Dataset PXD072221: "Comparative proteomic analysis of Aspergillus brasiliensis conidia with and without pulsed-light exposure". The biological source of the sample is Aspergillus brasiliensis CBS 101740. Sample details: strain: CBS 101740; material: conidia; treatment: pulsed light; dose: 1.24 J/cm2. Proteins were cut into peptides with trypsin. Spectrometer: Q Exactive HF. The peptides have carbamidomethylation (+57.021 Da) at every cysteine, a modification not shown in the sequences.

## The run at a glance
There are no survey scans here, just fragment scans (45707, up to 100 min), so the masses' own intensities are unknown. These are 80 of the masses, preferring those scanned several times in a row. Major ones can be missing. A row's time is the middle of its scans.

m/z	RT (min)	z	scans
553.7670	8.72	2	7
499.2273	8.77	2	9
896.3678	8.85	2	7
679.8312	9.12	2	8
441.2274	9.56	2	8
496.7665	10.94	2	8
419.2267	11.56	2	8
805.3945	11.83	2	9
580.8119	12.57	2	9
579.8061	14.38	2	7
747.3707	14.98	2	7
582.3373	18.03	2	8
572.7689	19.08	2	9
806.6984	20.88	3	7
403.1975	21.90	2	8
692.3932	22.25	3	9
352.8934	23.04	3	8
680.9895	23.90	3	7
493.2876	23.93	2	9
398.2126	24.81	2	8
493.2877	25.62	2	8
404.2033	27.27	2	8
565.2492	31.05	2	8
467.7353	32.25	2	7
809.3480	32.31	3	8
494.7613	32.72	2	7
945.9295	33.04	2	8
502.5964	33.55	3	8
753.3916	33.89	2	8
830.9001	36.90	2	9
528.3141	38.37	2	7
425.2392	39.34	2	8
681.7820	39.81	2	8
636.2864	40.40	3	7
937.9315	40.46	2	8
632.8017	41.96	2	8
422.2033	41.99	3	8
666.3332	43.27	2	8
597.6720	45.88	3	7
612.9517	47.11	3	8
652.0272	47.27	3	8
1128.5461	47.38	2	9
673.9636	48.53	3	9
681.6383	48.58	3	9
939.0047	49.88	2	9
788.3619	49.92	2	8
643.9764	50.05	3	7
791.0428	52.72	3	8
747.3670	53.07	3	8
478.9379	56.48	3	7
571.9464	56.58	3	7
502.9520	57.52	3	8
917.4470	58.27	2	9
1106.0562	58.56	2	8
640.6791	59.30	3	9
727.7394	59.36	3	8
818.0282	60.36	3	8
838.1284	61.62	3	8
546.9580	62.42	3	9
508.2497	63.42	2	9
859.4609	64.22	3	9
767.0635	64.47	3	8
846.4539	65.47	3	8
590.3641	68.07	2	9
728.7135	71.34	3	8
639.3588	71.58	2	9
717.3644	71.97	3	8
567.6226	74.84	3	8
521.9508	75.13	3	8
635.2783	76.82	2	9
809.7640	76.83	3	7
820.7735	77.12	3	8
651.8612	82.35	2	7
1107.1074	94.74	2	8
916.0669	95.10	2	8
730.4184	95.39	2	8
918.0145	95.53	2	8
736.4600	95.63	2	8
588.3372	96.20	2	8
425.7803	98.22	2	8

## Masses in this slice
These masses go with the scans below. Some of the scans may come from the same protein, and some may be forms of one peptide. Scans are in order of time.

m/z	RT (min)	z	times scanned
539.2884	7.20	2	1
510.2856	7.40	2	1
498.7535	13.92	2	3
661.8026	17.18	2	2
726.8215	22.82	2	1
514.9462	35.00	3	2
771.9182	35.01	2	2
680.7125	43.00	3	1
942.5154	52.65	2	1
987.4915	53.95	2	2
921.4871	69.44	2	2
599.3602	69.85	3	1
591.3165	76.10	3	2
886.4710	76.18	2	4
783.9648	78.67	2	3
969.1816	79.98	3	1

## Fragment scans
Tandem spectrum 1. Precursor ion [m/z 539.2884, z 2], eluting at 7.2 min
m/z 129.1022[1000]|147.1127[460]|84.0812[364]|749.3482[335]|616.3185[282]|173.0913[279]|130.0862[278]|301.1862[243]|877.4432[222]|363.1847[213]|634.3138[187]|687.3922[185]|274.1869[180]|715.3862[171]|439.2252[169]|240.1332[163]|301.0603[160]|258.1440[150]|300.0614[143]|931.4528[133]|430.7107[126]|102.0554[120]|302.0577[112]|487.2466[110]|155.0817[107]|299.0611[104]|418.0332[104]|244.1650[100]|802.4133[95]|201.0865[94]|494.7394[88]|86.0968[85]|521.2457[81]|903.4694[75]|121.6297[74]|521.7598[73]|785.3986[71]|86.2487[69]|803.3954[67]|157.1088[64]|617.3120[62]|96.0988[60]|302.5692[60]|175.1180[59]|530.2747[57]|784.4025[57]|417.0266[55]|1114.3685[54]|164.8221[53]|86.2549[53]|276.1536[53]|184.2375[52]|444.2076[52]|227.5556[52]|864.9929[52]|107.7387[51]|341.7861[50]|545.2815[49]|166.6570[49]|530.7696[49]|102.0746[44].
Annotation: 147.1127 y1 +K, 276.1536 y2 +E, 363.1847 y3 +S, 545.2815 b4, 616.3185 b5 +A, 715.3862 b6 +V, 802.4133 b7 +S, 931.4528 b8 +E, 129.1022 y1-18, 130.0862 y1-17, 258.1440 y2-18, 784.4025 b7-18, 785.3986 b7-17, 687.3922 a6, 903.4694 a8, 530.2747 precursor-18^2, 530.7696 precursor-17^2, 84.0812 imm(K-17), 102.0554 imm(E)
Putative IDs:
  RQPYAVSEK (0.99)
Protein: Large ribosomal subunit protein uL4 (ASPBRDRAFT_45745, A0A1L9UCZ0)
Apparently also in the isolation window: AEKDFGEGPK/2 at m/z 539.26, with 201.0865 b2, 244.1650 y2, 301.1862 y3, 444.2076 b4, 487.2466 y5, 634.3138 y6, 749.3482 y7, 877.4432 y8

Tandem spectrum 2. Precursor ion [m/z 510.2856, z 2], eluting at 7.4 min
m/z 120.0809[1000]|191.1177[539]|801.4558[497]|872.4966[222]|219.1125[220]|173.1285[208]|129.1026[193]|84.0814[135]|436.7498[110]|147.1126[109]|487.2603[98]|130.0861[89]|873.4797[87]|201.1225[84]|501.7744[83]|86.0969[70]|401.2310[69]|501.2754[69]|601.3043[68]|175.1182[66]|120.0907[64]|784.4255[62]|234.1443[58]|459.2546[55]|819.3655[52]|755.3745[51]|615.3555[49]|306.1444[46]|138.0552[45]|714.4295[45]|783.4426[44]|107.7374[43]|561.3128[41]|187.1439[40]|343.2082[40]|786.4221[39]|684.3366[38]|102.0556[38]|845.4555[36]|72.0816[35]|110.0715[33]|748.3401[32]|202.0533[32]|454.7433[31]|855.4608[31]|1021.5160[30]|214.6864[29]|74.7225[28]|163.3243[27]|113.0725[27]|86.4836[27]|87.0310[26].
Annotation: 147.1126 y1 +K, 234.1443 y2 +S, 459.2546 y4 +PQ, 615.3555 y5 +R, 714.4295 y6 +V, 801.4558 y7 +S, 401.2310 y7^2, 872.4966 y8 +A, 436.7498 y8^2, 219.1125 b2 +FA, 306.1444 b3 +S, 561.3128 b5 +VR, 786.4221 b7 +PQ, 129.1026 y1-18, 130.0861 y1-17, 783.4426 y7-18, 784.4255 y7-17, 191.1177 a2, 501.2754 precursor-18^2, 501.7744 precursor-17^2, 343.2082 int. SVR, 72.0816 imm(V), 84.0814 imm(K-17), 120.0809 imm(F)
Putative IDs:
  FASVRPQSK (0.99)
Protein: Enoyl reductase (ER) domain-containing protein (ASPBRDRAFT_28578, A0A1L9UNP7)

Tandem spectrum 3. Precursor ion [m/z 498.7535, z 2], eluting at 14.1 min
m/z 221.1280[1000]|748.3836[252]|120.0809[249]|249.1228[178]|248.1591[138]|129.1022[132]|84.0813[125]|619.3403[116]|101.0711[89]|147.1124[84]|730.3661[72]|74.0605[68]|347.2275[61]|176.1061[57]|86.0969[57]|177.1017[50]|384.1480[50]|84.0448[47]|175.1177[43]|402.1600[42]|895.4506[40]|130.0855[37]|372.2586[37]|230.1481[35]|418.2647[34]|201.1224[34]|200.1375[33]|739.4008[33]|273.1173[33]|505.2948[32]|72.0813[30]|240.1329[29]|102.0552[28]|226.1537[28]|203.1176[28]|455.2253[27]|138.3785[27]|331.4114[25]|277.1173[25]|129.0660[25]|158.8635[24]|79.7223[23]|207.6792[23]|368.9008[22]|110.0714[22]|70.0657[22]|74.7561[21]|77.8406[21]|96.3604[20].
Annotation: 147.1124 y1 +K, 248.1591 y2 +T, 347.2275 y3 +V, 418.2647 y4 +A, 505.2948 y5 +S, 619.3403 y6 +N, 748.3836 y7 +E, 895.4506 y8 +F, 249.1228 b2 +TF, 129.1022 y1-18, 130.0855 y1-17, 230.1481 y2-18, 201.1224 y4-17^2, 730.3661 y7-18, 74.0605 a1, 221.1280 a2, 273.1173 int. NSA, 277.1173 int. FE, 402.1600 int. ENSA, 72.0813 imm(V), 84.0448 imm(E-18), 84.0813 imm(K-17), 102.0552 imm(E), 120.0809 imm(F)
Putative IDs:
  TFENSAVTK (0.99)
Protein: Large ribosomal subunit protein uL4 (ASPBRDRAFT_45745, A0A1L9UCZ0)

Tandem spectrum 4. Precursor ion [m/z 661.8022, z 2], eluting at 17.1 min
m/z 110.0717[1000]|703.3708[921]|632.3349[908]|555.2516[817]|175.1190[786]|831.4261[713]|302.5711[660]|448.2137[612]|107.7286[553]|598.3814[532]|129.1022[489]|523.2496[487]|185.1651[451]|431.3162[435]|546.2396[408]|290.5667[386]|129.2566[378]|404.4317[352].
Annotation: 175.1190 y1 +R, 448.2137 y4 +GTD, 632.3349 y6 +AL, 703.3708 y7 +A, 831.4261 y9 +GA
Putative IDs:
  EGGTM[+15.9949]GAAALGTDR (0.90)
Protein: Endoplasmic reticulum transmembrane protein (ASPBRDRAFT_52443, A0A1L9URI9)

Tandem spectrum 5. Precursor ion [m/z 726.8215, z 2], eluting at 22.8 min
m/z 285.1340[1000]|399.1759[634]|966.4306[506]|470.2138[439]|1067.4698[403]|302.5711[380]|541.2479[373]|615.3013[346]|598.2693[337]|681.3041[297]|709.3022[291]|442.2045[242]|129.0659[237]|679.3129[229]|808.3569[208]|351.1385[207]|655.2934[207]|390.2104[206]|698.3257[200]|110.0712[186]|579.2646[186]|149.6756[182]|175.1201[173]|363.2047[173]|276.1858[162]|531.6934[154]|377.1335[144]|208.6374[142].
Annotation: 175.1201 y1 +R, 390.2104 y4 +GTG, 679.3129 y6 +SW[+15.9949], 808.3569 y7 +E, 966.4306 y9 +SA, 1067.4698 y10 +T, 598.2693 y11^2 +Q, 129.0659 b2 +AG
Putative IDs:
  AGEQTSAESW[+15.9949]GTGR (0.75)
Protein: Large ribosomal subunit protein uL4 (ASPBRDRAFT_45745, A0A1L9UCZ0), if the peptide is right

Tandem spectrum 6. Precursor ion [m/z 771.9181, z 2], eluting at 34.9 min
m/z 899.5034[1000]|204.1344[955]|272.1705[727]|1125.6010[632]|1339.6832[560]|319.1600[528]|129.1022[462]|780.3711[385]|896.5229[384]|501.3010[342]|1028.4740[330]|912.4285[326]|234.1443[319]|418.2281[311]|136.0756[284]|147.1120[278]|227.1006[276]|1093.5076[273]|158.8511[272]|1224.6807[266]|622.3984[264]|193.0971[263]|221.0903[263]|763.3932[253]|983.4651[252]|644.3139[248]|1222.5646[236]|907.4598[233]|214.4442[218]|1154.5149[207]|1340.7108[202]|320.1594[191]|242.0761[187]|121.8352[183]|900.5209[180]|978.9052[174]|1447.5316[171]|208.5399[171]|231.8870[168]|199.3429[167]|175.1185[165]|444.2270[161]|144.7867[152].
Annotation: 147.1120 y1 +K, 204.1344 y2 +G, 319.1600 y3 +D, 418.2281 y4 +V, 644.3139 y6 +PE, 622.3984 b6, 899.5034 b8 +YN, 1125.6010 b10 +PE, 1224.6807 b11 +V, 1339.6832 b12 +D, 129.1022 y1-18, 763.3932 precursor-17^2, 227.1006 int. PE, 136.0756 imm(Y)
Putative IDs:
  RGPLVVYNPEVDGK (0.90)
Protein: Large ribosomal subunit protein uL4 (ASPBRDRAFT_45745, A0A1L9UCZ0)

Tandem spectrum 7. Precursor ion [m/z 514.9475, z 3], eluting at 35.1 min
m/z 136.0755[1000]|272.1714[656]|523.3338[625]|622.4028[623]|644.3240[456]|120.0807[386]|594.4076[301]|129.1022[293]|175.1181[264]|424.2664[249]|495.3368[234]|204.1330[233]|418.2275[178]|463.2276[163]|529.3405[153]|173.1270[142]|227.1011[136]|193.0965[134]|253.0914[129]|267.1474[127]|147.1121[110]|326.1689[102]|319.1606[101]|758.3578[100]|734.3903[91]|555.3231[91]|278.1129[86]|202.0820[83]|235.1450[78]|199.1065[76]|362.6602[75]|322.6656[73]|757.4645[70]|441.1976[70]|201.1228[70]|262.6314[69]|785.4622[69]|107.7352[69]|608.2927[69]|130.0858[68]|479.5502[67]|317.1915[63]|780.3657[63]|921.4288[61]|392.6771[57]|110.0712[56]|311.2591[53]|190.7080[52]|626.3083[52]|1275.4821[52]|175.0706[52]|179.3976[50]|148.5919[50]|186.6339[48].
The same neutral mass as scan 6, in a different charge state and at about the same time. Shared peaks include that scan's b6, y1, y2, y3, y4 and y6.
Annotation: 147.1121 y1 +K, 204.1330 y2 +G, 319.1606 y3 +D, 418.2275 y4 +V, 644.3240 y6 +PE, 322.6656 y6^2, 758.3578 y7 +N, 921.4288 y8 +Y, 424.2664 b4, 523.3338 b5 +V, 622.4028 b6 +V, 785.4622 b7 +Y, 129.1022 y1-18, 130.0858 y1-17, 626.3083 y6-18, 495.3368 a5, 594.4076 a6, 757.4645 a7, 199.1065 int. PE-28, 227.1011 int. PE, 278.1129 int. YN, 326.1689 int. PEV, 441.1976 int. PEVD, 136.0755 imm(Y)
Putative IDs:
  RGPLVVYNPEVDGK (0.99)
Protein: Large ribosomal subunit protein uL4 (ASPBRDRAFT_45745, A0A1L9UCZ0)

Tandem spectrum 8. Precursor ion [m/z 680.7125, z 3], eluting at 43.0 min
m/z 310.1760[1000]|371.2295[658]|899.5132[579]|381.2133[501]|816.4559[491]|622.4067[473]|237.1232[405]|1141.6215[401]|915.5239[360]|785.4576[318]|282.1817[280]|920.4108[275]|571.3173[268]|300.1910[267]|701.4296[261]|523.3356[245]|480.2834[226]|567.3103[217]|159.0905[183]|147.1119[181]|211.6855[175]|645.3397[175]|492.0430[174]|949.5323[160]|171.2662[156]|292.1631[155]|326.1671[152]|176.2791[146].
Against scan 6, the neutral mass is about 497.29 Da heavier. Shared peaks include scan 6's b6 and b8. Moved by the same mass: that scan's y2 to 701.4296 (y6 here), y3 to 816.4559 (y7 here), y4 to 915.5239 (y8 here), y6 to 1141.6215 (y10 here).
Annotation: 701.4296 y6, 816.4559 y7 +D, 915.5239 y8 +V, 1141.6215 y10 +PE, 571.3173 y10^2, 523.3356 b5, 622.4067 b6 +V, 785.4576 b7 +Y, 899.5132 b8 +N, 371.2295 int. KEL
Putative IDs:
  RGPLVVYNPEVDGKELVR (0.90)
Protein: Large ribosomal subunit protein uL4 (ASPBRDRAFT_45745, A0A1L9UCZ0)

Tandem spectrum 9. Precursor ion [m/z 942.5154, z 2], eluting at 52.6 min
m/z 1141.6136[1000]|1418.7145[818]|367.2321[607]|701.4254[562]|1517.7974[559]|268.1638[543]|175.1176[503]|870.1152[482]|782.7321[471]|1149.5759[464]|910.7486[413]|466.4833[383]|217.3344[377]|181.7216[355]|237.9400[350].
Compared with scan 8, this peptide measures about 156.10 Da lighter. Recurring here: scan 8's y6 and y10. Shifted by that mass: scan 8's b5 to 367.2321 (b4 here).
Annotation: 175.1176 y1 +R, 701.4254 y6, 1141.6136 y10, 1418.7145 y12 +YN, 1517.7974 y13 +V, 268.1638 b3 +GPL, 367.2321 b4 +V
Putative IDs:
  GPLVVYNPEVDGKELVR (0.90)
Protein: Large ribosomal subunit protein uL4 (ASPBRDRAFT_45745, A0A1L9UCZ0)

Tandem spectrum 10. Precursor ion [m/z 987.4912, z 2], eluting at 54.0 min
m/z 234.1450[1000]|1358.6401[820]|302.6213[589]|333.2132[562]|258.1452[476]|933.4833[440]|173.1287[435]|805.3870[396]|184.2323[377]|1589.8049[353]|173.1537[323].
Annotation: 234.1450 y2 +SK, 333.2132 y3 +V, 805.3870 y7, 933.4833 y8 +K, 1358.6401 y11 +FDY, 258.1452 b3 +SLG, 173.1287 a2
Putative IDs:
  SLGASTVFDYKDDEIVSK (0.90)
Protein: Enoyl reductase (ER) domain-containing protein (ASPBRDRAFT_28578, A0A1L9UNP7)

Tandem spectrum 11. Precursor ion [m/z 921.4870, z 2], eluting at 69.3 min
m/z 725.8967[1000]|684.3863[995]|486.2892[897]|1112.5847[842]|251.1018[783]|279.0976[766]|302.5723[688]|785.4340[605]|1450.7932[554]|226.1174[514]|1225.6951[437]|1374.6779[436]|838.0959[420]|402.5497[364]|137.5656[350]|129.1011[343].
Annotation: 486.2892 y4, 684.3863 y6 +PT, 785.4340 y7 +T, 1112.5847 y11, 1225.6951 y12 +L, 1450.7932 y15 +PGA, 725.8967 y15^2, 279.0976 b2 +DY, 129.1011 y1-18, 251.1018 a2, 226.1174 int. PGA
Putative IDs:
  DYLPGALGGNVTPTPLEK (0.90)
Protein: Enoyl reductase (ER) domain-containing protein (ASPBRDRAFT_28578, A0A1L9UNP7)

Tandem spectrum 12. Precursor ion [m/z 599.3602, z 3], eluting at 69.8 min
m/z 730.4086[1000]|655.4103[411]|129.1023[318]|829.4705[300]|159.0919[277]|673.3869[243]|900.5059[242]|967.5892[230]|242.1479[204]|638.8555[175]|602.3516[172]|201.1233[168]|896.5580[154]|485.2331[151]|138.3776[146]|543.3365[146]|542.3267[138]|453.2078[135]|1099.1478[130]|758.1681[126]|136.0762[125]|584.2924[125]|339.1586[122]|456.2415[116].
Annotation: 602.3516 y6, 673.3869 y7 +A, 730.4086 y8 +G, 829.4705 y9 +V, 900.5059 y10 +A, 542.3267 b6, 655.4103 b7 +L, 896.5580 b9 +LQ, 967.5892 b10 +A, 129.1023 y1-18, 242.1479 int. LQ
Putative IDs:
  TKAAVALLQAVGAGADLVK (0.90)
Protein: Large ribosomal subunit protein uL4 (ASPBRDRAFT_45745, A0A1L9UCZ0)

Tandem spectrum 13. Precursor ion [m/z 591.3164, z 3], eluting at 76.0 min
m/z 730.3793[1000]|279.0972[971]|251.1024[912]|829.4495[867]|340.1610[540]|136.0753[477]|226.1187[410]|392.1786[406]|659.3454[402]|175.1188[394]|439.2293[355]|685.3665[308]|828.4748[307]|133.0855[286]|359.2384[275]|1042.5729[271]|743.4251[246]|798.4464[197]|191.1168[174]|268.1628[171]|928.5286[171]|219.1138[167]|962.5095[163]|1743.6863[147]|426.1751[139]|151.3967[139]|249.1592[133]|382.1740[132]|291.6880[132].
Annotation: 175.1188 y1 +R, 359.2384 y3 +LA, 659.3454 y6 +NAD, 829.4495 y8 +VA, 928.5286 y9 +V, 279.0972 b2 +DY, 392.1786 b3 +L, 730.3793 b6 +LPQ, 1042.5729 b9 +NVV, 251.1024 a2, 226.1187 int. PQ, 340.1610 int. PQN, 439.2293 int. PQNV, 136.0753 imm(Y)
Putative IDs:
  DYLLPQNVVANADLAR (0.99)
Protein: Large ribosomal subunit protein uL4 (ASPBRDRAFT_45745, A0A1L9UCZ0)

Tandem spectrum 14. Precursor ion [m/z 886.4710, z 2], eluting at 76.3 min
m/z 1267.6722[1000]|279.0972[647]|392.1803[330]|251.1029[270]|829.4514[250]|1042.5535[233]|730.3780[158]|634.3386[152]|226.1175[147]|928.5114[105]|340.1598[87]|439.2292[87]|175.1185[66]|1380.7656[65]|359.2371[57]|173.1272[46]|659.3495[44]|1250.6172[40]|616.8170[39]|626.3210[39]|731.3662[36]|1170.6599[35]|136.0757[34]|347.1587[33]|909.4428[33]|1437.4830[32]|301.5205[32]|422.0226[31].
The same neutral mass as scan 13, at another charge and at about the same time. The peaks in common include scan 13's b3, b6, b9, y1, y3, y6, y8 and y9.
Annotation: 175.1185 y1 +R, 359.2371 y3 +LA, 659.3495 y6 +NAD, 829.4514 y8 +VA, 928.5114 y9 +V, 1267.6722 y12 +PQN, 634.3386 y12^2, 1380.7656 y13 +L, 279.0972 b2 +DY, 392.1803 b3 +L, 730.3780 b6 +LPQ, 1042.5535 b9 +NVV, 251.1029 a2, 226.1175 int. PQ, 340.1598 int. PQN, 439.2292 int. PQNV, 136.0757 imm(Y)
Putative IDs:
  DYLLPQNVVANADLAR (0.99)
Protein: Large ribosomal subunit protein uL4 (ASPBRDRAFT_45745, A0A1L9UCZ0)

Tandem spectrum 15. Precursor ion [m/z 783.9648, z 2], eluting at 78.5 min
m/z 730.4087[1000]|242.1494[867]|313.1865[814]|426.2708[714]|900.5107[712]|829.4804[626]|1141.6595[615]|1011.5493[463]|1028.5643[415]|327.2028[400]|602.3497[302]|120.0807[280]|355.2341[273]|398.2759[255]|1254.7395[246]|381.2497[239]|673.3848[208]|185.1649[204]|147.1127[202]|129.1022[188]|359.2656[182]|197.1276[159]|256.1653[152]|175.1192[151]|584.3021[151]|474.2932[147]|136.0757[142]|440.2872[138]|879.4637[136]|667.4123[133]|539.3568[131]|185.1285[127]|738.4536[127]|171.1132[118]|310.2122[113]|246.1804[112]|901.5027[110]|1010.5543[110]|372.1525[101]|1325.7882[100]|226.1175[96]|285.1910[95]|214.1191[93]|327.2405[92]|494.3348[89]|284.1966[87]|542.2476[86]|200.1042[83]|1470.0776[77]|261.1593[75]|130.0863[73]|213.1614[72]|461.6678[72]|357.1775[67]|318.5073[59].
Relative to scan 12, the neutral mass is about 229.14 Da lighter. Shared peaks include that scan's y6, y7, y8, y9 and y10. Moved by the same mass: scan 12's b6 to 313.1865 (b4 here), b7 to 426.2708 (b5 here), b9 to 667.4123 (b7 here), b10 to 738.4536 (b8 here).
Annotation: 147.1127 y1 +K, 246.1804 y2 +V, 359.2656 y3 +L, 474.2932 y4 +D, 602.3497 y6 +GA, 673.3848 y7 +A, 730.4087 y8 +G, 829.4804 y9 +V, 900.5107 y10 +A, 1028.5643 y11 +Q, 1141.6595 y12 +L, 1254.7395 y13 +L, 1325.7882 y14 +A, 242.1494 b3 +AAV, 313.1865 b4 +A, 426.2708 b5 +L, 539.3568 b6 +L, 667.4123 b7 +Q, 738.4536 b8 +A, 129.1022 y1-18, 130.0863 y1-17, 1010.5543 y11-18, 1011.5493 y11-17, 285.1910 a4, 398.2759 a5, 171.1132 int. AV, 185.1285 int. AL, 185.1649 int. LV-28, 200.1042 int. QA, 213.1614 int. LV, 284.1966 int. VAL, 355.2341 int. LLQ, 357.1775 int. GADL
Putative IDs:
  AAVALLQAVGAGADLVK (0.99)
Protein: Large ribosomal subunit protein uL4 (ASPBRDRAFT_45745, A0A1L9UCZ0)

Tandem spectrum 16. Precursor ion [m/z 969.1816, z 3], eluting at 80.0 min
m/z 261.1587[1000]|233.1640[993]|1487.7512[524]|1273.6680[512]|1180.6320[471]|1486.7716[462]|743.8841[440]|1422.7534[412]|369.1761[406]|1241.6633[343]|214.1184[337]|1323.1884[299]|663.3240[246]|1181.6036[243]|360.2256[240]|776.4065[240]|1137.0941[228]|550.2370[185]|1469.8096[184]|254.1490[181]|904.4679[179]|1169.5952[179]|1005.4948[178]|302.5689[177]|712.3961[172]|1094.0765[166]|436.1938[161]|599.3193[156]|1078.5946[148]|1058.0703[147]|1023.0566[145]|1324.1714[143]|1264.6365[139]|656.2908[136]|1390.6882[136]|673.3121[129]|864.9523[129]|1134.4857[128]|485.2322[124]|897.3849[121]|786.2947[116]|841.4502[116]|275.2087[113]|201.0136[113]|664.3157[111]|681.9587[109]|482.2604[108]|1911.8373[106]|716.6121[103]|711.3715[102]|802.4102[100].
Annotation: 275.2087 y2 +KK, 1078.5946 y11, 1241.6633 y12 +Y, 1058.0703 y20^2, 1137.0941 y22^2 +SA, 1180.6320 y23^2 +S, 1273.6680 y24^2 +W, 1323.1884 y25^2 +V, 261.1587 b2 +FI, 360.2256 b3 +V, 1264.6365 y24-18^2, 233.1640 a2
Putative IDs:
  FIVWSSAAFEALDKVYGTTTTASALKK (0.90)
Protein: Large ribosomal subunit protein uL4 (ASPBRDRAFT_45745, A0A1L9UCZ0)

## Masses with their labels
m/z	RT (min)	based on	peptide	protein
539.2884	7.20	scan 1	RQPYAVSEK	Large ribosomal subunit protein uL4 (A0A1L9UCZ0)
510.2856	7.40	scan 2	FASVRPQSK	Enoyl reductase (ER) domain-containing protein (A0A1L9UNP7)
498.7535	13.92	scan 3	TFENSAVTK	Large ribosomal subunit protein uL4 (A0A1L9UCZ0)
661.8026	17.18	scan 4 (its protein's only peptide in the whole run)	EGGTM[+15.9949]GAAALGTDR	Endoplasmic reticulum transmembrane protein (A0A1L9URI9) (rests on one peptide)
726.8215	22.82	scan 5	AGEQTSAESW[+15.9949]GTGR (uncertain)	Large ribosomal subunit protein uL4 (A0A1L9UCZ0), if the peptide is right
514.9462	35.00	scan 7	RGPLVVYNPEVDGK	Large ribosomal subunit protein uL4 (A0A1L9UCZ0)
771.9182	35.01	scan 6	RGPLVVYNPEVDGK	Large ribosomal subunit protein uL4 (A0A1L9UCZ0)
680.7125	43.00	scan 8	RGPLVVYNPEVDGKELVR	Large ribosomal subunit protein uL4 (A0A1L9UCZ0)
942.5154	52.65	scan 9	GPLVVYNPEVDGKELVR	Large ribosomal subunit protein uL4 (A0A1L9UCZ0)
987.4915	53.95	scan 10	SLGASTVFDYKDDEIVSK	Enoyl reductase (ER) domain-containing protein (A0A1L9UNP7)
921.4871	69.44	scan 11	DYLPGALGGNVTPTPLEK	Enoyl reductase (ER) domain-containing protein (A0A1L9UNP7)
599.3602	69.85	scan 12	TKAAVALLQAVGAGADLVK	Large ribosomal subunit protein uL4 (A0A1L9UCZ0)
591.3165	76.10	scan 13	DYLLPQNVVANADLAR	Large ribosomal subunit protein uL4 (A0A1L9UCZ0)
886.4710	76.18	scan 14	DYLLPQNVVANADLAR	Large ribosomal subunit protein uL4 (A0A1L9UCZ0)
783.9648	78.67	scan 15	AAVALLQAVGAGADLVK	Large ribosomal subunit protein uL4 (A0A1L9UCZ0)
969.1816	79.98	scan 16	FIVWSSAAFEALDKVYGTTTTASALKK	Large ribosomal subunit protein uL4 (A0A1L9UCZ0)

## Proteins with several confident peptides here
- Scans 1, 3, 6, 7, 8, 9, 12, 13, 14, 15 and 16: 9 peptides of Large ribosomal subunit protein uL4 (ASPBRDRAFT_45745, A0A1L9UCZ0). These scans cover residues 6-14, 115-142, 165-182 and 212-254 of its 330 residues. Scan 5 may belong here too.
- Scans 2, 10 and 11: 3 peptides of Enoyl reductase (ER) domain-containing protein (ASPBRDRAFT_28578, A0A1L9UNP7). These scans cover residues 195-212, 246-254 and 288-305 of its 338 residues.